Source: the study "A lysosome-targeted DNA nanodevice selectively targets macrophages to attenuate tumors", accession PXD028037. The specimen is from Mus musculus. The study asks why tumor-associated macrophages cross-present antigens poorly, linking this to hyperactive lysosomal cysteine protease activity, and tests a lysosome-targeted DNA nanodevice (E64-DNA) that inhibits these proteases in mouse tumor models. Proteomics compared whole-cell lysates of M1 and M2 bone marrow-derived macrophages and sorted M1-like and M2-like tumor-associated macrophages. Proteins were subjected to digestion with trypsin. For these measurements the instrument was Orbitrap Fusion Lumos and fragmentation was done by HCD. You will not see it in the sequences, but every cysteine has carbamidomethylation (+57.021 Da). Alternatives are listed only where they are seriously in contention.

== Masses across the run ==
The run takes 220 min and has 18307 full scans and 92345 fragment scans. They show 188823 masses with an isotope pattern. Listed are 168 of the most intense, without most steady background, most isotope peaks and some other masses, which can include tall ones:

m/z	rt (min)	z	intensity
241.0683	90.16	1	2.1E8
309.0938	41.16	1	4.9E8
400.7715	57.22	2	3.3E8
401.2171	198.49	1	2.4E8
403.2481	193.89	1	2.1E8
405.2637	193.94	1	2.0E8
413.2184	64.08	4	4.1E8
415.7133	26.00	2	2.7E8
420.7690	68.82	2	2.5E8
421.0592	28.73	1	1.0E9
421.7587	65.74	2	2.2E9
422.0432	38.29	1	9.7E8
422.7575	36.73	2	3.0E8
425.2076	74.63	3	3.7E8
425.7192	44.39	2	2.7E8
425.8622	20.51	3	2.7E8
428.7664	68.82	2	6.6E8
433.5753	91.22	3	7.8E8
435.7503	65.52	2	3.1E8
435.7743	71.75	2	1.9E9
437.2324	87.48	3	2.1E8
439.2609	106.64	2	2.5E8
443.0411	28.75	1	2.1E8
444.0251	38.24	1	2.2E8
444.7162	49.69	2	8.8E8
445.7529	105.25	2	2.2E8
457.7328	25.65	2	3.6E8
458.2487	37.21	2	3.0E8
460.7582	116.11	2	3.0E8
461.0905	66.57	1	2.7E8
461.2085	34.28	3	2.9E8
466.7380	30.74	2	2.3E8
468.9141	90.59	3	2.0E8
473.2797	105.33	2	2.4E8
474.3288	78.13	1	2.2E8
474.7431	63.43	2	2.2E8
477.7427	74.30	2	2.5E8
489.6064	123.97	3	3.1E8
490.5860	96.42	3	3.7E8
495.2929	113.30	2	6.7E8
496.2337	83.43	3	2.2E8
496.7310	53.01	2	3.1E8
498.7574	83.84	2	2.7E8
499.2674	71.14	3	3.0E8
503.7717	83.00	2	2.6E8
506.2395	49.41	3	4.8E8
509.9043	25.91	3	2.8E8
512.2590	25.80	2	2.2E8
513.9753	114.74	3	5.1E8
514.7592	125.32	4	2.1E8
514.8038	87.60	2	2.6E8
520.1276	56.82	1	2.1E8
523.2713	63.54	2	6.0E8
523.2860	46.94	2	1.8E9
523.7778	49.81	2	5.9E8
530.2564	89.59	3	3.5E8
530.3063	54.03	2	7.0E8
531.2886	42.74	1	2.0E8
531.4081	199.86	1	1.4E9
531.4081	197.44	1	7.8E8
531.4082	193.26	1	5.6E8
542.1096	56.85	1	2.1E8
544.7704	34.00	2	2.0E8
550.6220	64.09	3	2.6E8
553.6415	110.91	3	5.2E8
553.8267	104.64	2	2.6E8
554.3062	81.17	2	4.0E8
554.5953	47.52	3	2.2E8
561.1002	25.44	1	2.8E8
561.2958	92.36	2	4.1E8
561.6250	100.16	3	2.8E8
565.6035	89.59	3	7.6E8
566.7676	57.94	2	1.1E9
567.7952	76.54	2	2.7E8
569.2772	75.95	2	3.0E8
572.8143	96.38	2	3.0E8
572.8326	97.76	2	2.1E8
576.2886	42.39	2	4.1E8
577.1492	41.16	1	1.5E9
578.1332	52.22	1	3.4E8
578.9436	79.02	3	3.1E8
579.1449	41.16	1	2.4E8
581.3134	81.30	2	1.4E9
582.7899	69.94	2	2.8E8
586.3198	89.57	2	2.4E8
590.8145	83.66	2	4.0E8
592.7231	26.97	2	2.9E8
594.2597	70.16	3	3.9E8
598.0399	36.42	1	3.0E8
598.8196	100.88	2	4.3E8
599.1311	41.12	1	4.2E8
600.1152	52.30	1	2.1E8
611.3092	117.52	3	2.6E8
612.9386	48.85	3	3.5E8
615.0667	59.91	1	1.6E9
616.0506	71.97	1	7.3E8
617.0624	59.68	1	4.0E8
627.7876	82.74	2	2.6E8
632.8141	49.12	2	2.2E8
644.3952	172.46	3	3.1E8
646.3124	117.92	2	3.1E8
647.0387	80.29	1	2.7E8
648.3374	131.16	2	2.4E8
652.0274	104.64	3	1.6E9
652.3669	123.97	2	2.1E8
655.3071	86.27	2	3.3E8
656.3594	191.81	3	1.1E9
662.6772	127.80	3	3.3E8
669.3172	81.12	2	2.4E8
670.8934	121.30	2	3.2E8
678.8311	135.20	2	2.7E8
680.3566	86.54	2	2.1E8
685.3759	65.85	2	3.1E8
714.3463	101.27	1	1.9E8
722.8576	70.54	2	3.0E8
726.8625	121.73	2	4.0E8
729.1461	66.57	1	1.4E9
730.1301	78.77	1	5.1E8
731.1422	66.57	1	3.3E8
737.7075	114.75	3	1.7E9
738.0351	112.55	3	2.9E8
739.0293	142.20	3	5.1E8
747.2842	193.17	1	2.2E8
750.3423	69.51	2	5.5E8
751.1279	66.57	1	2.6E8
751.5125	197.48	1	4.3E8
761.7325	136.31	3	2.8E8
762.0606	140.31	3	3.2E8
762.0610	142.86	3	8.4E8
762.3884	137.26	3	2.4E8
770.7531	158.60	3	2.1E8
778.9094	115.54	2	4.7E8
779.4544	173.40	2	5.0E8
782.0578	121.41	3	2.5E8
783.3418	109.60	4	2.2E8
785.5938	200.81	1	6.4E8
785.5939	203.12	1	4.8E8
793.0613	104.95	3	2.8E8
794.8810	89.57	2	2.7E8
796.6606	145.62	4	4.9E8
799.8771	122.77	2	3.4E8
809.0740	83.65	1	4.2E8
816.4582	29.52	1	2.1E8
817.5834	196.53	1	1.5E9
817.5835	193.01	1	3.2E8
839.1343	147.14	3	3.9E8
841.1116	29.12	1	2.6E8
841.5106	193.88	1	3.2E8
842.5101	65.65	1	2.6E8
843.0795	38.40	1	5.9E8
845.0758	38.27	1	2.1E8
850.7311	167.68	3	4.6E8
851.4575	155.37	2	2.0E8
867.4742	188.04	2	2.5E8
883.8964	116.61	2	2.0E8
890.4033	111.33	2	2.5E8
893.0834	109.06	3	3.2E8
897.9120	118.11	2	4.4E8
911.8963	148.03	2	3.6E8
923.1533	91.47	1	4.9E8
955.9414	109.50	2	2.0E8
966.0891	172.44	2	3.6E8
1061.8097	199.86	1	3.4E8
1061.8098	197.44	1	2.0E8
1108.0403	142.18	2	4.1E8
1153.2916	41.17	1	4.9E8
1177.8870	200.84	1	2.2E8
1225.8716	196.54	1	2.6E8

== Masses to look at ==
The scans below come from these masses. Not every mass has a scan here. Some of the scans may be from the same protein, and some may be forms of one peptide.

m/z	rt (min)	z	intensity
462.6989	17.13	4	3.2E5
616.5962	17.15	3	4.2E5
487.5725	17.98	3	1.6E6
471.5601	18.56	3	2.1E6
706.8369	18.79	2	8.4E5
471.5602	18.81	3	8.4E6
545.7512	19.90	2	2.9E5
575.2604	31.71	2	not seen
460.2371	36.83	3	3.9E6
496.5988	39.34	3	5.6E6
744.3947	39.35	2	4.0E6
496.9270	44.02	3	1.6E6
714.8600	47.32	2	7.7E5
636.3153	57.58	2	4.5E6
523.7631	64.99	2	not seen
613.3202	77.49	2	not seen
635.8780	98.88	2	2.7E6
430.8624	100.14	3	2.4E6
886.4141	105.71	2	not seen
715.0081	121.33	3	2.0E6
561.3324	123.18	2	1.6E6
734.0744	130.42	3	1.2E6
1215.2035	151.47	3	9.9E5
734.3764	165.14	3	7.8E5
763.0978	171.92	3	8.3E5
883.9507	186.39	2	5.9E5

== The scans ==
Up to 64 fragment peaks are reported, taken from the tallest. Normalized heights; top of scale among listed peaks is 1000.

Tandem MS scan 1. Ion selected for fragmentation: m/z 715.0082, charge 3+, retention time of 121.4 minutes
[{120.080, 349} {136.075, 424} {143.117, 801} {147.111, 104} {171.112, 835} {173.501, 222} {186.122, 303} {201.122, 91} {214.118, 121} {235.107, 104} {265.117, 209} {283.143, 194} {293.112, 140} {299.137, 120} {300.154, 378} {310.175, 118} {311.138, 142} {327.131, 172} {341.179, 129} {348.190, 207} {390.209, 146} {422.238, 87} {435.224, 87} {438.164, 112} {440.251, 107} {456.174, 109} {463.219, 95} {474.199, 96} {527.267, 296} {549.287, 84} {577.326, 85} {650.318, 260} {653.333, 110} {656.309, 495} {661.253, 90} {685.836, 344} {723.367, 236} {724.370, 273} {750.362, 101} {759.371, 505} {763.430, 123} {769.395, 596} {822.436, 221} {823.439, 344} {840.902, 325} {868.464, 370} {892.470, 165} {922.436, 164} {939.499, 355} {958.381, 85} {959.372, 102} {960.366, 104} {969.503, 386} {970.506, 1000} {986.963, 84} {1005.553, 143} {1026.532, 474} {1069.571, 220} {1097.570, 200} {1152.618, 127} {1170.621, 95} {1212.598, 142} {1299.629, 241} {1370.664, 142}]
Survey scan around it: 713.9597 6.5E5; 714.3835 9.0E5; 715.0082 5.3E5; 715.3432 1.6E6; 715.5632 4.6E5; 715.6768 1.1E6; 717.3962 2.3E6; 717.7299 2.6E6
Best match: AVEYYFASDASAVIEHTNR (prob. 99%)
Source protein: Glutamine--fructose-6-phosphate aminotransferase [isomerizing] 1 (Gfpt1, P47856)
Labelled peaks:
imm. F: 120.080
imm. Y: 136.075
a2+: 143.117
b2+: 171.112
internal-EY-CO: 265.117
internal-YF-CO: 283.143
internal-EY: 293.112
internal-YY-CO: 299.137
b3+: 300.154
internal-YF: 311.138
internal-YY: 327.131
y3+: 390.209
a4+: 435.224
internal-EYY-H2O: 438.164
internal-EYY: 456.174
b4+: 463.219
internal-YYF: 474.199
y4+: 527.267
y10++: 549.287
y12++: 650.318
y5+: 656.309
y13++: 685.836
y14-H2O++: 750.362
y14++: 759.371
y6+: 769.395
y15++: 840.902
y7+: 868.464
y16++: 922.436
y8+: 939.499
y17++: 986.963
y9+: 1026.532
y10+: 1097.570
y11+: 1212.598
y12+: 1299.629
y13+: 1370.664

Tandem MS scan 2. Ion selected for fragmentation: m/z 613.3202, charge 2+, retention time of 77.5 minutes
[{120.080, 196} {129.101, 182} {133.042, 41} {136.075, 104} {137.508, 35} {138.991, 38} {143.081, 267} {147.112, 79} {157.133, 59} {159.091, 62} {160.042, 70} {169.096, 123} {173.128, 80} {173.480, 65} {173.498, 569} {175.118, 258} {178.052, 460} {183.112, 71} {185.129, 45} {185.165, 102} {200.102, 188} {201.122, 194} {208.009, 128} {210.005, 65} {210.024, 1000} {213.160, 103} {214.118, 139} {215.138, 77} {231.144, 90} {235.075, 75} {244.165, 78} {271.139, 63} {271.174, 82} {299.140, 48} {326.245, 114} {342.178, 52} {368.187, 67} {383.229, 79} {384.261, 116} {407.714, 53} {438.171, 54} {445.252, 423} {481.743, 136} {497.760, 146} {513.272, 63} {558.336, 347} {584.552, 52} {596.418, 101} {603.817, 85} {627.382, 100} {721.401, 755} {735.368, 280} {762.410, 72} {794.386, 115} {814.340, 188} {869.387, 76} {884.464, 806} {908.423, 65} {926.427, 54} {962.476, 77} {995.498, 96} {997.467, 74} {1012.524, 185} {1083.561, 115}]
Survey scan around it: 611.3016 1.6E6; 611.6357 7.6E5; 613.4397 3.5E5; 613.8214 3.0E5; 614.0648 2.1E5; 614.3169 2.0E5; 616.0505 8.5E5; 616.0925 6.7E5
Best match: AAAQYYLGNVR (prob. 99%)
Source protein: Tetratricopeptide repeat protein 4 (Ttc4, Q8R3H9)
Labelled peaks:
imm. Y: 136.075
b2+: 143.081
y1+: 175.118
b3+: 214.118
internal-AAQ: 271.139
b4+: 342.178
y4+: 445.252
y5+: 558.336
y6+: 721.401
y7+: 884.464
y8-NH3+: 995.498
y8+: 1012.524
y9+: 1083.561

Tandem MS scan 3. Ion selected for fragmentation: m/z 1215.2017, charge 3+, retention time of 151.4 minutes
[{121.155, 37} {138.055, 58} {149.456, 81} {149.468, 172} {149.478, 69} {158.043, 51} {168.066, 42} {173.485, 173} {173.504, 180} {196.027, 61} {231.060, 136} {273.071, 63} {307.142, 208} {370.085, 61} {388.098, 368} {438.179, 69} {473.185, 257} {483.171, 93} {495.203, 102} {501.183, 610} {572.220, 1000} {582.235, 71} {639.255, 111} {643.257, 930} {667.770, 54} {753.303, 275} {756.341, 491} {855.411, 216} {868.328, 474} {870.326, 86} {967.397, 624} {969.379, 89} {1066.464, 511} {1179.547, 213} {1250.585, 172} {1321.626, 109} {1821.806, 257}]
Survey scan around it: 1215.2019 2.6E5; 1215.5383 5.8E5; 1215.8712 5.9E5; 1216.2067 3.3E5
Best match: AGPCVEEPEQM(ox)TTSSNDHYRSRSHADYTLCK with an M+1 precursor (prob. 55%)
Source protein: Kelch-like 4 (Klhl4, B1AZR0), if the peptide is right
Labelled peaks:
y2+: 307.142
b9+: 969.379
y10+: 1250.585

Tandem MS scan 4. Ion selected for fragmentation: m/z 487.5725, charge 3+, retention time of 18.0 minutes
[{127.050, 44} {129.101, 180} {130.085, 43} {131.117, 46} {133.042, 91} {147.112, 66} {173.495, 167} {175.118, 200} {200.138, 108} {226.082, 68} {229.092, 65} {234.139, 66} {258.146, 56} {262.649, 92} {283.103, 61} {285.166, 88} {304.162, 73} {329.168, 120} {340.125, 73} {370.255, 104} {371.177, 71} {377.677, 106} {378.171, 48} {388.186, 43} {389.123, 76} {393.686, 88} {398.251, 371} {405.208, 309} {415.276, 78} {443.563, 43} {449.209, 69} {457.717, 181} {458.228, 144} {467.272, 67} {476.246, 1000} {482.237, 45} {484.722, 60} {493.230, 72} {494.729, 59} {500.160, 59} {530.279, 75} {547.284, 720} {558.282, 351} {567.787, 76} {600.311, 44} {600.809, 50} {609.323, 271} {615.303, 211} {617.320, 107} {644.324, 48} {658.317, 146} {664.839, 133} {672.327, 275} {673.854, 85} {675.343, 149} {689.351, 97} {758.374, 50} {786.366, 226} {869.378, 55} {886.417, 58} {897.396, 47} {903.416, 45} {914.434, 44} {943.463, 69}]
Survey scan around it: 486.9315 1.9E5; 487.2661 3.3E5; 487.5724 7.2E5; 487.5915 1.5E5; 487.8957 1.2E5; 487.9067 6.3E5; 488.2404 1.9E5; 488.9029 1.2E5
Best match: RQLCGGNQAATER (prob. 99%)
Source protein: Ran-binding protein 10 (Ranbp10, Q6VN19)
Labelled peaks:
imm. C(cam): 133.042
y1+: 175.118
internal-GGN: 229.092
b2+: 285.166
y2+: 304.162
y6-H2O++: 329.168
a3+: 370.255
y3-NH3+: 388.186
internal-CGGN: 389.123
b7++: 393.686
b3+: 398.251
y3+: 405.208
b8++: 457.717
y4+: 476.246
b9-NH3++: 484.722
b9++: 493.230
y5+: 547.284
b4+: 558.282
b5+: 615.303
y6-NH3+: 658.317
b6+: 672.327
y6+: 675.343
a7+: 758.374
b7+: 786.366
b8-NH3+: 897.396
b8+: 914.434

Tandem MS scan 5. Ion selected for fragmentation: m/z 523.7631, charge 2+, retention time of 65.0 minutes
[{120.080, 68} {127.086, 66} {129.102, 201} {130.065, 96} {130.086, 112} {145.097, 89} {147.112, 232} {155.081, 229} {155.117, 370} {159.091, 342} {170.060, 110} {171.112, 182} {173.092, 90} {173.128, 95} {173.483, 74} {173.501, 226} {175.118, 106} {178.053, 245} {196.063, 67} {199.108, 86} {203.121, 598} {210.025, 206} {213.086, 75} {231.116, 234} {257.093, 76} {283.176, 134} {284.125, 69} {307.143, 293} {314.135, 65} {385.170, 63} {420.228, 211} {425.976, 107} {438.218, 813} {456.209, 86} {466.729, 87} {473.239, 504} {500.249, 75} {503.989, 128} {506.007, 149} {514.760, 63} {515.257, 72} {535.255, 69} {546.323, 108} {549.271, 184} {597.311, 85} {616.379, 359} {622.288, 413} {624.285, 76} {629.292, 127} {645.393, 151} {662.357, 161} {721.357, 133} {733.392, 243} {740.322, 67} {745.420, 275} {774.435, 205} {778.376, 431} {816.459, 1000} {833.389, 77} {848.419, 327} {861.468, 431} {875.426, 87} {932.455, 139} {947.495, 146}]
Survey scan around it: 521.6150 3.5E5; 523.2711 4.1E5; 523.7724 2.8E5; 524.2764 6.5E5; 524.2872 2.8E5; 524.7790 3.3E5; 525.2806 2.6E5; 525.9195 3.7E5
Best match: TPDAIELCK (prob. 99%)
Source protein: Acetyl-coenzyme A transporter 1 (Slc33a1, Q99J27)
Labelled peaks:
y1-H2O+: 129.102
y1-NH3+: 130.086
y1+: 147.112
a2+: 171.112
b2+: 199.108
internal-PDA: 284.125
y2+: 307.143
b3+: 314.135
b4+: 385.170
y3+: 420.228
y8++: 473.239
prec-H2O++: 514.760
prec-H2O++ iso1: 515.257
y4+: 549.271
y5+: 662.357
y6+: 733.392
y7+: 848.419
Likely also present: LGPGVSDICK (2+), giving y4+ 535.255, y5+ 622.288, y6+ 721.357, y7+ 778.376, y8+ 875.426, y9+ 932.455

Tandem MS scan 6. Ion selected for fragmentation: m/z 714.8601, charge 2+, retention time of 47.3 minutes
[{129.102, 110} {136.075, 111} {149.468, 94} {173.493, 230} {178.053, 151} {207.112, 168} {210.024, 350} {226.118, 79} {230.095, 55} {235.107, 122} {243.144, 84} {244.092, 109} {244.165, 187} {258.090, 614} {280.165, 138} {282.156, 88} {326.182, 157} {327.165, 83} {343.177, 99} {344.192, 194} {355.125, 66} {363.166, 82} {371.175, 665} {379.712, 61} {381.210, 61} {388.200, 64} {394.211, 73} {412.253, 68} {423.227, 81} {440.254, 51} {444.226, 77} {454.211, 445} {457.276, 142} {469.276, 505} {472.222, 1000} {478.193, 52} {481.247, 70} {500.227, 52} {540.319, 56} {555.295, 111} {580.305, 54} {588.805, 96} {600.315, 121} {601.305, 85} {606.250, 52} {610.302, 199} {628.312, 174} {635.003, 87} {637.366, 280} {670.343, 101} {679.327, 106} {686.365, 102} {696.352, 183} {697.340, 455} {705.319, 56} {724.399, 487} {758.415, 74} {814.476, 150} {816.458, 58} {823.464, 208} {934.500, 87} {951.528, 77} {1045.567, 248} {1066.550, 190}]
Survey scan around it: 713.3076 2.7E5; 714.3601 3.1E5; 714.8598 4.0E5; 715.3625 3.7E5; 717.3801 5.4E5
Best match: AYQDQVSPAPGAPK (prob. 99%)
Source protein: Myocardin-related transcription factor A (Mrtfa, Q8K4J6)
Labelled peaks:
y1-H2O+: 129.102
imm. Y: 136.075
a2+: 207.112
internal-APG: 226.118
b2+: 235.107
y2+: 244.165
b3+: 363.166
internal-PAPGA: 394.211
y5+: 469.276
b4+: 478.193
y12-H2O++: 588.805
b5+: 606.250
y7+: 637.366
b6+: 705.319
y8+: 724.399
y9+: 823.464
y10-NH3+: 934.500
y10+: 951.528
y11+: 1066.550

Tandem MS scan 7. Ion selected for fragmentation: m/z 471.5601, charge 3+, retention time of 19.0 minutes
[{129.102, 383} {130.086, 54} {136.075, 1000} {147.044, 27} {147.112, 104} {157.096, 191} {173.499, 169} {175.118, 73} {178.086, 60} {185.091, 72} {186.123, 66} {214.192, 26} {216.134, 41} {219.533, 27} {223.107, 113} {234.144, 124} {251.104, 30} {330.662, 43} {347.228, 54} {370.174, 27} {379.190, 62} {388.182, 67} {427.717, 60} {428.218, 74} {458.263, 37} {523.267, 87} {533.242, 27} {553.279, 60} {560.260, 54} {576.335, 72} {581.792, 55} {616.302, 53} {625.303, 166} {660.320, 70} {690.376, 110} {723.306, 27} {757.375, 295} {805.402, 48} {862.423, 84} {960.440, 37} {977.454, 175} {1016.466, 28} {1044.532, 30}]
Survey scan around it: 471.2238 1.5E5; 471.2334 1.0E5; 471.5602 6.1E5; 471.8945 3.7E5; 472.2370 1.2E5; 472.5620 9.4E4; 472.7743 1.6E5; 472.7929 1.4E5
Best match: YSGKDGN(deam)NTQLSK (prob. 95%)
Source protein: Protein S100-A11 (S100a11, P50543)
Labelled peaks:
y1-H2O+: 129.102
y1-NH3+: 130.086
imm. Y: 136.075
y1+: 147.112
internal-GK: 186.123
y2-H2O+: 216.134
a2+: 223.107
y2+: 234.144
b2+: 251.104
y3+: 347.228
internal-SGKD: 388.182
y4-NH3+: 458.263
b5-H2O+: 533.242
y10++: 553.279
y5+: 576.335
y11++: 581.792
y12-H2O++: 616.302
y12++: 625.303
y6+: 690.376
y7+: 805.402
y8+: 862.423
y9+: 977.454

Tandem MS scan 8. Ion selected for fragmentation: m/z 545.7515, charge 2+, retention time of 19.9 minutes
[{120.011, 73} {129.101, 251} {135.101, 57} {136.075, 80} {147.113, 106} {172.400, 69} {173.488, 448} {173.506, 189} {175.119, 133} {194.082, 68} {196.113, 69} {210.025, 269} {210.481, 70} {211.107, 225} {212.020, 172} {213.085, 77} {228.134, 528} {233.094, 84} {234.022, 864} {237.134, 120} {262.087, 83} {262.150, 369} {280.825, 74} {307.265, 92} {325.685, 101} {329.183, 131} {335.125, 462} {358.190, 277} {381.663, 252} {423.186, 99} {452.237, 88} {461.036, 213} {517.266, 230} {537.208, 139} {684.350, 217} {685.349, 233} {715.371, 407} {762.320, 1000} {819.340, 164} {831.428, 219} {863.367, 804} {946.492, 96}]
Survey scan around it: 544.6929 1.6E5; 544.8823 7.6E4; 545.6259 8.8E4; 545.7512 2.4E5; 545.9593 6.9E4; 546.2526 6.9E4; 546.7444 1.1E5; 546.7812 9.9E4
Best match: VQTPQCDSR (prob. 99%)
Source protein: Transcription regulator protein BACH1 (Bach1, P97302)
Labelled peaks:
y1+: 175.119
b2-NH3+: 211.107
b2+: 228.134
y2+: 262.150
b3+: 329.183
y6++: 381.663
y7-H2O++: 423.186
y4+: 537.208
y6+: 762.320
y7+: 863.367

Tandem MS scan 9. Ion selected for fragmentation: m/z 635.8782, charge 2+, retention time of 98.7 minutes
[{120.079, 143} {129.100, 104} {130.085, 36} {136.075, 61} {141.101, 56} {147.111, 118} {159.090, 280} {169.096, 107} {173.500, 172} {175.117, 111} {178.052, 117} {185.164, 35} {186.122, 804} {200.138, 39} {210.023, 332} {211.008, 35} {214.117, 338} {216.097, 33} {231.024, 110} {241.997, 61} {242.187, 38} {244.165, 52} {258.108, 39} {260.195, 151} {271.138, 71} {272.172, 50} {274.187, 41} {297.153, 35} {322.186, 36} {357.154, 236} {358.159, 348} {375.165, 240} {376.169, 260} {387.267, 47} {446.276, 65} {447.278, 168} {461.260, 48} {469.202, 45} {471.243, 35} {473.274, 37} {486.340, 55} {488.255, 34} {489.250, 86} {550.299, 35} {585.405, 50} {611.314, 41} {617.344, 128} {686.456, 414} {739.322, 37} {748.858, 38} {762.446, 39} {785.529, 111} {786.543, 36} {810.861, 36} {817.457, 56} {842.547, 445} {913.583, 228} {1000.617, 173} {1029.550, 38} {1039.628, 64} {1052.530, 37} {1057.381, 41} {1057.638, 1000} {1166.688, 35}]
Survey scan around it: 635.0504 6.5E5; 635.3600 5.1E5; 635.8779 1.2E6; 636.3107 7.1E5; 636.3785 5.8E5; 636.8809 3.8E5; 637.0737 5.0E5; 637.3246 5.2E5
Best match: NVGSAGVTVVIVR (prob. 99%)
Source protein: Phosphoserine aminotransferase (Psat1, Q99K85)
Labelled peaks:
y1+: 175.117
a2+: 186.122
b2+: 214.117
internal-GSA: 216.097
b3+: 271.138
y2+: 274.187
y3+: 387.267
b6-NH3+: 469.202
y4+: 486.340
y5+: 585.405
y6+: 686.456
y7+: 785.529
y8+: 842.547
y9+: 913.583
y10+: 1000.617
y11-H2O+: 1039.628
y11+: 1057.638

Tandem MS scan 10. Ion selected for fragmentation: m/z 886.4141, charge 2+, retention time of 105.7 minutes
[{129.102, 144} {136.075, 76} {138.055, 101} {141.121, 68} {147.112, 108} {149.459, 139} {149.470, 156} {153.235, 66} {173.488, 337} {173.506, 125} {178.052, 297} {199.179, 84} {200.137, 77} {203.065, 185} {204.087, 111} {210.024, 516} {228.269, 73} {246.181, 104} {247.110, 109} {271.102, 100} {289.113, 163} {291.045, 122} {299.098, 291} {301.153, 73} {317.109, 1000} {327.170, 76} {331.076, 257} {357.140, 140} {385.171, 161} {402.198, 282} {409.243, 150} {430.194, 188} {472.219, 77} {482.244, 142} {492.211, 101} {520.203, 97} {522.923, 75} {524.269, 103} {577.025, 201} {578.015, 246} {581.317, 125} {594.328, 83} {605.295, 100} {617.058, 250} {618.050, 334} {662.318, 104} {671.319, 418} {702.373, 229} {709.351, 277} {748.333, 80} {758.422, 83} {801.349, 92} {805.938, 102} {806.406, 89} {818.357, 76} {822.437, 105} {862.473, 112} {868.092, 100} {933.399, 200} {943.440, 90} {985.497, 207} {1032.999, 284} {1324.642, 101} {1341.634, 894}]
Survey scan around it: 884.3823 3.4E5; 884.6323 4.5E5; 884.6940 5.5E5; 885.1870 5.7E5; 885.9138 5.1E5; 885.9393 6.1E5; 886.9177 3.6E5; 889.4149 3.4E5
Best match: unassigned

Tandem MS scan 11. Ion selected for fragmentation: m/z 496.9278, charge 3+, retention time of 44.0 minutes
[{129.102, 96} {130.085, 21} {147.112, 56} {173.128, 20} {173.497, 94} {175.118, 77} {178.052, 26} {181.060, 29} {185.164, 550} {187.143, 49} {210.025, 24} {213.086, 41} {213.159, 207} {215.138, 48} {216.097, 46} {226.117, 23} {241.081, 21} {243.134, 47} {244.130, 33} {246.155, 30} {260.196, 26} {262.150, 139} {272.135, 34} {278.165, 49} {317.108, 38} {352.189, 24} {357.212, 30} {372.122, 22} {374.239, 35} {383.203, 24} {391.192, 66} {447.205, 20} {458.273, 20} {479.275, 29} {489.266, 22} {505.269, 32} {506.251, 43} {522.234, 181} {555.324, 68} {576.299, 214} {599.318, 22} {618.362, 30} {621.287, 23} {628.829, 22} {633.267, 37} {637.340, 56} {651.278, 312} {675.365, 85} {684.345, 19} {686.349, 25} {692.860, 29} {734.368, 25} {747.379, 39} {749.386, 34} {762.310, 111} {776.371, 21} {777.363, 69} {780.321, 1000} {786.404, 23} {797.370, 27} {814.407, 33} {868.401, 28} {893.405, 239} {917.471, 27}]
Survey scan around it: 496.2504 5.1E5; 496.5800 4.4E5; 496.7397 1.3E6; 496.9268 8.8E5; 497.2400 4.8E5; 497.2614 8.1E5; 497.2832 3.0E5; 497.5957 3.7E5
Best match: SQDKLNQVSN(deam)NIK (prob. 95%)
Source protein: Very-long-chain 3-oxoacyl-CoA reductase (Hsd17b12, O70503)
Labelled peaks:
y1-H2O+: 129.102
y1-NH3+: 130.085
y1+: 147.112
b2+: 216.097
y2+: 260.196
y3-NH3+: 357.212
y3+: 374.239
y4+: 489.266
y5+: 576.299
y11-NH3++: 628.829
y11++: 637.340
y6+: 675.365
b6+: 686.349
y12-NH3++: 692.860
y7-NH3+: 786.404
b7-NH3+: 797.370
b7+: 814.407
y8+: 917.471

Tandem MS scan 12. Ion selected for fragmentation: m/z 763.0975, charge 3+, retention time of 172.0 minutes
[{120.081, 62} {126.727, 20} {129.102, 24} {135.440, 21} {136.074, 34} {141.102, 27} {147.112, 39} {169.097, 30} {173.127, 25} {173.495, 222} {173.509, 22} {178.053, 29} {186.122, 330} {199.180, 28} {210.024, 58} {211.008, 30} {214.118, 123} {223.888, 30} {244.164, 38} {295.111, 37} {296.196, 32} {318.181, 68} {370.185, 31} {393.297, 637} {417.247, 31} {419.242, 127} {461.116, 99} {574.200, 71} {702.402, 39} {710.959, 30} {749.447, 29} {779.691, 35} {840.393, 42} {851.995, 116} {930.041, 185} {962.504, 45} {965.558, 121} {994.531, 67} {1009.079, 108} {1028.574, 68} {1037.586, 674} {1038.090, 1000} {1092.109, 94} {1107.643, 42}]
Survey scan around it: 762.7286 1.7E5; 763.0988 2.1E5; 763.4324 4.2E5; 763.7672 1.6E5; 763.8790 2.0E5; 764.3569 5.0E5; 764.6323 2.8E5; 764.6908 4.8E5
Best match: NVGSAGVTVVIVRDDLLGFSLR (prob. 90%)
Source protein: Phosphoserine aminotransferase (Psat1, Q99K85)
Labelled peaks:
imm. F: 120.081
a2+: 186.122
b2+: 214.118
internal-LGF: 318.181
y12++: 702.402
y15++: 851.995
y17++: 930.041
y18++: 965.558
y19++: 1009.079
y20-H2O++: 1028.574
y20++: 1037.586
y20++ iso1: 1038.090

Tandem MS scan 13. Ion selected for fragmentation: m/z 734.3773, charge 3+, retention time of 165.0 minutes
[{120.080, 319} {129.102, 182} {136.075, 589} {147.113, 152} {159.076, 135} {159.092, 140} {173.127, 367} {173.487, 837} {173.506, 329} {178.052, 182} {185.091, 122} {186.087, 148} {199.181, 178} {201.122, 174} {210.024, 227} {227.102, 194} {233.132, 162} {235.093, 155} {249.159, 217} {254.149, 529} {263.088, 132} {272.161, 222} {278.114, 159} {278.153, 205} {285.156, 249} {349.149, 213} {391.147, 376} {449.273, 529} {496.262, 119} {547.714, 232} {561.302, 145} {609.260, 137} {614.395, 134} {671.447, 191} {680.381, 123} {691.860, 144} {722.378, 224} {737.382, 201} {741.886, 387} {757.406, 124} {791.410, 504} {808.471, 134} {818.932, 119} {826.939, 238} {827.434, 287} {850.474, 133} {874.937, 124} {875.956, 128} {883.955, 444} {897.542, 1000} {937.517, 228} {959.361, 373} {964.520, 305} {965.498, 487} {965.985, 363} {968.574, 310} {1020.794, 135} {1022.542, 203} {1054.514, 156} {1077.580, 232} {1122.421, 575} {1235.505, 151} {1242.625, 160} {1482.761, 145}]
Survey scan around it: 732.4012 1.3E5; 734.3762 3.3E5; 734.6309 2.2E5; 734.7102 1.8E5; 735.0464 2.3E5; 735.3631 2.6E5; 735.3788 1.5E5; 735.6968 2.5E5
Best match: ASLYNAVTTEDVEKLAAFMK (prob. 99%)
Source protein: Phosphoserine aminotransferase (Psat1, Q99K85)
Labelled peaks:
imm. F: 120.080
y1-H2O+: 129.102
imm. Y: 136.075
y1+: 147.113
b2+: 159.076
b3-H2O+: 254.149
b3+: 272.161
y2+: 278.153
internal-NAV: 285.156
internal-YNA: 349.149
y4+: 496.262
y6+: 680.381
y13++: 741.886
y14++: 791.410
y7+: 808.471
y15++: 826.939
y15++ iso1: 827.434
y16-H2O++: 874.937
y16++: 883.955
y8+: 937.517
y17++: 965.498
y13+: 1482.761

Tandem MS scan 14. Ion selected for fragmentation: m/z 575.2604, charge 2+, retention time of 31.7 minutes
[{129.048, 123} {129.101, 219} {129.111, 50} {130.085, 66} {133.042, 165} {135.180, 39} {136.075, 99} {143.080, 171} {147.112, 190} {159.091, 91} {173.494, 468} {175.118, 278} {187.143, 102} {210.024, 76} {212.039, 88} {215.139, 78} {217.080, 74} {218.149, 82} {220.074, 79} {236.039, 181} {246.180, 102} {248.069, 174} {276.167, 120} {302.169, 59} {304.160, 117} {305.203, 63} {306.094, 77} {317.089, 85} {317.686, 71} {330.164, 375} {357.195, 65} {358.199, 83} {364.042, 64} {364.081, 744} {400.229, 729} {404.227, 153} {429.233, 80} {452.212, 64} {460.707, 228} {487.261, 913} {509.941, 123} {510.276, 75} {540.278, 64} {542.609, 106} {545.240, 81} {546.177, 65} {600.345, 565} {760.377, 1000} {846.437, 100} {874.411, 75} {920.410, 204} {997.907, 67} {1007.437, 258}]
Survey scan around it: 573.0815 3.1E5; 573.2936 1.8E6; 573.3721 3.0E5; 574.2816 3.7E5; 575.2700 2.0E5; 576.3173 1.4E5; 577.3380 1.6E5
Best match: AASCCLSPGAR (prob. 99%)
Source protein: Myocardin-related transcription factor A (Mrtfa, Q8K4J6)
Labelled peaks:
imm. C(cam): 133.042
b2+: 143.080
y1+: 175.118
internal-SC-CO: 220.074
internal-SC: 248.069
y4+: 400.229
y8++: 460.707
y5+: 487.261
y6+: 600.345
y7+: 760.377
y8+: 920.410
y9+: 1007.437

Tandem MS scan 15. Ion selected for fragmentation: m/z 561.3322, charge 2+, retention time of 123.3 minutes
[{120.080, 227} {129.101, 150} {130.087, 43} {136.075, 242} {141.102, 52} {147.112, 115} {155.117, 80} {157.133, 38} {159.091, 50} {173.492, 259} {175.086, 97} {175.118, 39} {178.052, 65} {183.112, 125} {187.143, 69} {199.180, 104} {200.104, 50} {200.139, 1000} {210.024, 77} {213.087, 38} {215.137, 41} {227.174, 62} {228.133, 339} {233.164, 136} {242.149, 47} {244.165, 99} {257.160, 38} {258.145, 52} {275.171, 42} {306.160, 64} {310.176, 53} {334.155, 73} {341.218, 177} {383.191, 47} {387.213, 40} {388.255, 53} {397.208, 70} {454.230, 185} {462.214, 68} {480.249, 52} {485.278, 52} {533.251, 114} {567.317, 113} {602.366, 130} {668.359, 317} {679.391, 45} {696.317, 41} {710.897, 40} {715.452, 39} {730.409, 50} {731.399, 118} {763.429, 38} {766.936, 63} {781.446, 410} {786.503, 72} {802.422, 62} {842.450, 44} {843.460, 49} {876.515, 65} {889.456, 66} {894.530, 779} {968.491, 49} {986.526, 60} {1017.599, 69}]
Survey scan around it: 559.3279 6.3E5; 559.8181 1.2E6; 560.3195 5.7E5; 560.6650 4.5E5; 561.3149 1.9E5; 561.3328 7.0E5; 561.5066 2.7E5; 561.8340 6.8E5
Best match: NILLTIGSYK (prob. 99%)
Source protein: Multifunctional protein CAD (Cad, B2RQC6)
Labelled peaks:
y1-H2O+: 129.101
y1-NH3+: 130.087
imm. Y: 136.075
y1+: 147.112
internal-LT-CO: 187.143
internal-IL-CO: 199.180
a2+: 200.139
internal-LT: 215.137
internal-IL: 227.174
b2+: 228.133
internal-IGS: 258.145
y2+: 310.176
b3+: 341.218
y3+: 397.208
y4+: 454.230
y5+: 567.317
y6+: 668.359
y7-H2O+: 763.429
y7+: 781.446
y8-H2O+: 876.515
y8+: 894.530

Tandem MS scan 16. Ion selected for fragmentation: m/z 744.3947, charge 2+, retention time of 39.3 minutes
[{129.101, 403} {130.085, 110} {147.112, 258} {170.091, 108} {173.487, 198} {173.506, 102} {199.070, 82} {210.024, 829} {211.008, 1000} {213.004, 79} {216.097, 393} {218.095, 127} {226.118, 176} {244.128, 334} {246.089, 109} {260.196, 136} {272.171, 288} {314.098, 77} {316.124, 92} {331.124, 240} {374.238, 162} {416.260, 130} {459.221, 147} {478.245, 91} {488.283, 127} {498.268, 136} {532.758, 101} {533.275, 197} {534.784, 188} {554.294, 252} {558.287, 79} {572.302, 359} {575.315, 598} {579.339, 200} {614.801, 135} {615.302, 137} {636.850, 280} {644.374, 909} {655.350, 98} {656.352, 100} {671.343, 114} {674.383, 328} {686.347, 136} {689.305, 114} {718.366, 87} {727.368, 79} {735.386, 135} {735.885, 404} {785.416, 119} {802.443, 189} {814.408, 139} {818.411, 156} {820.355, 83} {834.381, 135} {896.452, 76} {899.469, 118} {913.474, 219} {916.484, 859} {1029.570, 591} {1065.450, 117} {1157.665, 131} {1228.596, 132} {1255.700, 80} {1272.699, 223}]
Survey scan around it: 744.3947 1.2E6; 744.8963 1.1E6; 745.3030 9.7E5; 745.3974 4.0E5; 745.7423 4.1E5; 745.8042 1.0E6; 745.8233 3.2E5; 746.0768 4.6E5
Relative to scan 11, this peptide measures about 0.99 Da lighter. Shared peaks include that scan's b2+, b6+, b7+, y1+, y2+ and y3+. Moved by the same mass, divided by the ion's charge: scan 11's y4+ to 488.283, y5+ to 575.315, y6+ to 674.383, y8+ to 916.484, y11++ to 636.850.
Best match: SQDKLNQVSNNIK (prob. 99%)
Source protein: Very-long-chain 3-oxoacyl-CoA reductase (Hsd17b12, O70503)
Labelled peaks:
y1-H2O+: 129.101
y1-NH3+: 130.085
y1+: 147.112
b2-NH3+: 199.070
b2+: 216.097
internal-DK: 244.128
y2+: 260.196
b3-NH3+: 314.098
internal-SNN: 316.124
b3+: 331.124
y3+: 374.238
b4+: 459.221
y4+: 488.283
b5-H2O+: 554.294
y5-NH3+: 558.287
b5+: 572.302
y5+: 575.315
y10++: 579.339
b11++: 614.801
b11++ iso1: 615.302
y11++: 636.850
b12++: 671.343
y6+: 674.383
b6+: 686.347
prec-H2O++: 735.386
prec-NH3++: 735.885
y7-NH3+: 785.416
y7+: 802.443
b7+: 814.408
b8-NH3+: 896.452
b8+: 913.474
y8+: 916.484
y9+: 1029.570
y10+: 1157.665
b11+: 1228.596
y11+: 1272.699

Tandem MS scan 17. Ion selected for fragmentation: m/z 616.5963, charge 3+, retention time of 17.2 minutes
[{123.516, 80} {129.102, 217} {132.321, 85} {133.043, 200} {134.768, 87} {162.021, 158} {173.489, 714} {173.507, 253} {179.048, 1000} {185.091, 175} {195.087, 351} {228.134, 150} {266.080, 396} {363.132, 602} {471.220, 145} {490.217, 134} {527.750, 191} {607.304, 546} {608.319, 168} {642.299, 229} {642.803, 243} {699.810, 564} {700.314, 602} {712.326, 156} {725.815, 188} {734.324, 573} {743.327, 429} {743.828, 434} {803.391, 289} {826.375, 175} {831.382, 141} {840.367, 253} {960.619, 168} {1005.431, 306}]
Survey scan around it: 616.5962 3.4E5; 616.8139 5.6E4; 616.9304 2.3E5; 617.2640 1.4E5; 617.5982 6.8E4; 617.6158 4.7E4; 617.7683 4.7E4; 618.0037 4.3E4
Best match: HGPSSSHIHNTGADSPSC (prob. 90%)
Source protein: Ran-binding protein 10 (Ranbp10, Q6VN19)
Labelled peaks:
imm. C(cam): 133.043
y1+: 179.048
internal-PS: 185.091
b2+: 195.087
y2+: 266.080
y3+: 363.132
b10++: 527.750
b13++: 642.299
b13++ iso1: 642.803
b14++: 699.810
b14++ iso1: 700.314
b15-H2O++: 734.324
b15++: 743.327
b15++ iso1: 743.828
b8+: 803.391
b17-H2O++: 826.375

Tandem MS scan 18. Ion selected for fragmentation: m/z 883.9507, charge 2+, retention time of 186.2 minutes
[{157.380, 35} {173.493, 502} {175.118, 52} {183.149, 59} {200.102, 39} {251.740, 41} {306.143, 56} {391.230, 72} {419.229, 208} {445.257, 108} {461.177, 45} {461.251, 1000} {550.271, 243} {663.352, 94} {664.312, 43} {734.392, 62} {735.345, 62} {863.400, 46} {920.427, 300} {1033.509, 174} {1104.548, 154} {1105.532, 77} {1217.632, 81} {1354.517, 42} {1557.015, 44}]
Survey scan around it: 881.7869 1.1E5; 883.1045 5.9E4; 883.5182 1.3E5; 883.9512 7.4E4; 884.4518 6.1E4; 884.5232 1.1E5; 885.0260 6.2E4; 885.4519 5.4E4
Best match: (pyro)-QPPLMLALGQASECLR (prob. 99%)
Source protein: Ran-binding protein 10 (Ranbp10, Q6VN19)
Labelled peaks:
y1+: 175.118
internal-QA: 200.102
b3+: 306.143
b4+: 419.229
b5+: 550.271
b6+: 663.352
y5+: 664.312
b7+: 734.392
y6+: 735.345
y7+: 863.400
y8+: 920.427
y9+: 1033.509
y10+: 1104.548
y11+: 1217.632

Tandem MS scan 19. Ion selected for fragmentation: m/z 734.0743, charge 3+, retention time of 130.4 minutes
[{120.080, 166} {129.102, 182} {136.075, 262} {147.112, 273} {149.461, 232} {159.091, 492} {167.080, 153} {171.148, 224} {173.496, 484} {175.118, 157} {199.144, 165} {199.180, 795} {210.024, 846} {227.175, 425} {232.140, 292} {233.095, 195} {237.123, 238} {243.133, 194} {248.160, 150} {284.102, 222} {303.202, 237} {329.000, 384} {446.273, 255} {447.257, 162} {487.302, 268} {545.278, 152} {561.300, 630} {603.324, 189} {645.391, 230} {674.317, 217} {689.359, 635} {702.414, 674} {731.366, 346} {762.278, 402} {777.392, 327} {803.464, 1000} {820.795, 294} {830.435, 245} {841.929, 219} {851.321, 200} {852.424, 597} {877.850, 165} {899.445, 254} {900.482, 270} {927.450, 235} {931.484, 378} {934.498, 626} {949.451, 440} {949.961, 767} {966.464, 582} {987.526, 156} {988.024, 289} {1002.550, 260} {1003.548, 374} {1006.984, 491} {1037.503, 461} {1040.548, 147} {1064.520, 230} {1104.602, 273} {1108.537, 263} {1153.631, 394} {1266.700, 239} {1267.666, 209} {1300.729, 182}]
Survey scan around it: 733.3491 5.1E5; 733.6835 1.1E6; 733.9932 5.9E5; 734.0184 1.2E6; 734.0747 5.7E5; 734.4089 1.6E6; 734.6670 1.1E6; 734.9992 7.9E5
Best match: IIMGEKVEPVGLMTGSGVVGVK (prob. 90%)
Source protein: Multifunctional protein CAD (Cad, B2RQC6)
Labelled peaks:
y1-H2O+: 129.102
y1+: 147.112
a2+: 199.180
b2+: 227.175
y3+: 303.202
y7+: 645.391
y8+: 702.414
y9+: 803.464
b17-NH3++: 841.929
b8+: 900.482
y10+: 934.498
y20++: 987.526
y20++ iso1: 988.024
y12+: 1104.602
b11+: 1153.631
b12+: 1266.700
y14+: 1300.729
Likely also present: EMEENFALEAANYQDTIGR (3+), giving y1+ 175.118, y2+ 232.140, y4+ 446.273, y5+ 561.300, y6+ 689.359, b7+ 851.321, y7+ 852.424, y8+ 966.464, y9+ 1037.503, y10+ 1108.537

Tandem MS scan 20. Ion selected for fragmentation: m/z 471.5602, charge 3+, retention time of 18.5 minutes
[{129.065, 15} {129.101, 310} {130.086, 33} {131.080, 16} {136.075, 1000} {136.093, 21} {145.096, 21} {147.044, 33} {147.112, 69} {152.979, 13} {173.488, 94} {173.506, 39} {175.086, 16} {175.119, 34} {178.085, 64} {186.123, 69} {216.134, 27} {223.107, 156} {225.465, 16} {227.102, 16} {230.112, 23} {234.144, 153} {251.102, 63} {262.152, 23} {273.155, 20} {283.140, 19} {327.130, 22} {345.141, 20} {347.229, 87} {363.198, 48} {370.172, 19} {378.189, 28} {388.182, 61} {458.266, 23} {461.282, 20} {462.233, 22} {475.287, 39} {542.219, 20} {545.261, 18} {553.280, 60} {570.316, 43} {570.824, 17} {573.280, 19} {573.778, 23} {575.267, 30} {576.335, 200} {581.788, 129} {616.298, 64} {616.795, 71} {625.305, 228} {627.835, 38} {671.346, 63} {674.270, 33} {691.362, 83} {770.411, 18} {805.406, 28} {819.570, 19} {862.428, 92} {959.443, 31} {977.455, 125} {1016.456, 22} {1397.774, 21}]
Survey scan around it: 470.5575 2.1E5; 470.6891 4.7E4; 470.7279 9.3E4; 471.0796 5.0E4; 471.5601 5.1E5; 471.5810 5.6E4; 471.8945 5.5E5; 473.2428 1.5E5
Same precursor as scan 7. A modification may sit on another residue here, which would move the fragments between the two sites. Shared peaks include scan 7's y3+, y5+, y7+, y8+, y9+, y10++, y11++ and y12++.
Best match: YSGKDGNN(deam)TQLSK (prob. 98%)
Source protein: Protein S100-A11 (S100a11, P50543)
Labelled peaks:
y1-H2O+: 129.101
y1-NH3+: 130.086
imm. Y: 136.075
y1+: 147.112
internal-GK: 186.123
y2-H2O+: 216.134
a2+: 223.107
internal-TQ: 230.112
y2+: 234.144
b2+: 251.102
internal-SGK: 273.155
internal-N(deam)TQ-H2O: 327.130
internal-N(deam)TQ: 345.141
y3+: 347.229
internal-SGKD: 388.182
y4+: 475.287
y10++: 553.280
y11-NH3++: 573.280
y11-NH3++ iso1: 573.778
y5+: 576.335
y11++: 581.788
y12-H2O++: 616.298
y12-NH3++: 616.795
y12++: 625.305
y6+: 691.362
y7+: 805.406
y8+: 862.428
y9-H2O+: 959.443
y9+: 977.455

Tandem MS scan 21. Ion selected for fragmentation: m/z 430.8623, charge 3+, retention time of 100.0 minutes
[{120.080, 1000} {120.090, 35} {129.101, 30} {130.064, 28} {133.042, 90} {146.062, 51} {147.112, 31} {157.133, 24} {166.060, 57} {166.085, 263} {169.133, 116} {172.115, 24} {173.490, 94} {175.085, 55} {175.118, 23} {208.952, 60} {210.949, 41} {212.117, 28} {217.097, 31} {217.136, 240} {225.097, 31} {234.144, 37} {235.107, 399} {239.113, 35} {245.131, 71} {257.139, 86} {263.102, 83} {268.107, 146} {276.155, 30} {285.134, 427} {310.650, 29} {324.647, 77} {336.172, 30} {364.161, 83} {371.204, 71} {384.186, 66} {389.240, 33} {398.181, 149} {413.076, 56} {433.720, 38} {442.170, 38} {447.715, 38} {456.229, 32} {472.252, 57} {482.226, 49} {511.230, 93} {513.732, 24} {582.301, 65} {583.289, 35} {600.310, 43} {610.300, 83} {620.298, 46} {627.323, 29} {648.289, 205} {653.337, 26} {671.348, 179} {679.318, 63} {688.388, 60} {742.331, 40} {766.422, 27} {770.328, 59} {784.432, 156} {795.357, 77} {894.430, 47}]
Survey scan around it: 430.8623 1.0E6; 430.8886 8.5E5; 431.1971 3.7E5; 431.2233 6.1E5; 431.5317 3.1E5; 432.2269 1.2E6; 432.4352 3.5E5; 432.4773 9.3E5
Best match: DDPETLENTEK (prob. 85%)
Source protein: ABPA2 (Scgb1b2, O35176)
Labelled peaks:
y1-H2O+: 129.101
y1+: 147.112
y2+: 276.155
y5++: 310.650
y8++: 482.226
y5+: 620.298
Likely also present: DFLMLAQTHSK (3+), giving y2+ 234.144, b2+ 263.102, y3+ 371.204, y4+ 472.252, y5+ 600.310, y6+ 671.348, y7+ 784.432

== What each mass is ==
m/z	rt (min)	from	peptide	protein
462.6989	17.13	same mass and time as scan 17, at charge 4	HGPSSSHIHNTGADSPSC	Ranbp10
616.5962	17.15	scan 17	HGPSSSHIHNTGADSPSC	Ranbp10
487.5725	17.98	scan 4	RQLCGGNQAATER	Ranbp10
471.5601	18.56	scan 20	YSGKDGNN(deam)TQLSK	S100a11
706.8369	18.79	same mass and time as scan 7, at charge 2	YSGKDGN(deam)NTQLSK	S100a11
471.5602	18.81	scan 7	YSGKDGN(deam)NTQLSK	S100a11
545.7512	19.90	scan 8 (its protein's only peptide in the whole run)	VQTPQCDSR	Bach1 (rests on one peptide)
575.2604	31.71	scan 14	AASCCLSPGAR	Mrtfa
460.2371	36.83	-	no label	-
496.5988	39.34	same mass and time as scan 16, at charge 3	SQDKLNQVSNNIK	Hsd17b12
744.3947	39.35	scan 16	SQDKLNQVSNNIK	Hsd17b12
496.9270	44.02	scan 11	SQDKLNQVSN(deam)NIK	Hsd17b12
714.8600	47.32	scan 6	AYQDQVSPAPGAPK	Mrtfa
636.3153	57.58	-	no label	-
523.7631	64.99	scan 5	TPDAIELCK	Slc33a1
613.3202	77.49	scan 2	AAAQYYLGNVR	Ttc4
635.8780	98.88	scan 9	NVGSAGVTVVIVR	Psat1
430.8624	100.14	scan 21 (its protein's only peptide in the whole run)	DDPETLENTEK	Scgb1b2 (rests on one peptide)
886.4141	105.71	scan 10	no label	-
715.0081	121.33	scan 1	AVEYYFASDASAVIEHTNR	Gfpt1
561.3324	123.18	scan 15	NILLTIGSYK	Cad
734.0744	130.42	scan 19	IIMGEKVEPVGLMTGSGVVGVK	Cad
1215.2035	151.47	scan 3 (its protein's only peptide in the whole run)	AGPCVEEPEQM(ox)TTSSNDHYRSRSHADYTLCK with an M+1 precursor (uncertain)	Klhl4, if the peptide is right (rests on one peptide)
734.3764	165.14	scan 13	ASLYNAVTTEDVEKLAAFMK	Psat1
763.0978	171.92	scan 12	NVGSAGVTVVIVRDDLLGFSLR	Psat1
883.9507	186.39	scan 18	(pyro)-QPPLMLALGQASECLR	Ranbp10

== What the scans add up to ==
- Scans 4, 17 and 18: 3 peptides of Ran-binding protein 10 (Ranbp10, Q6VN19). These scans cover residues 372-389, 498-510 and 585-600 of its 620 residues.
- Scans 6 and 14: 2 peptides of Myocardin-related transcription factor A (Mrtfa, Q8K4J6). These scans cover residues 417-430 and 542-552 of its 964 residues.
- Scans 9, 12 and 13: 3 peptides of Phosphoserine aminotransferase (Psat1, Q99K85). These scans cover residues 201-222 and 343-362 of its 370 residues.
- Scans 15 and 19: 2 peptides of Multifunctional protein CAD (Cad, B2RQC6). These scans cover residues 1241-1262 and 1314-1323 of its 2225 residues.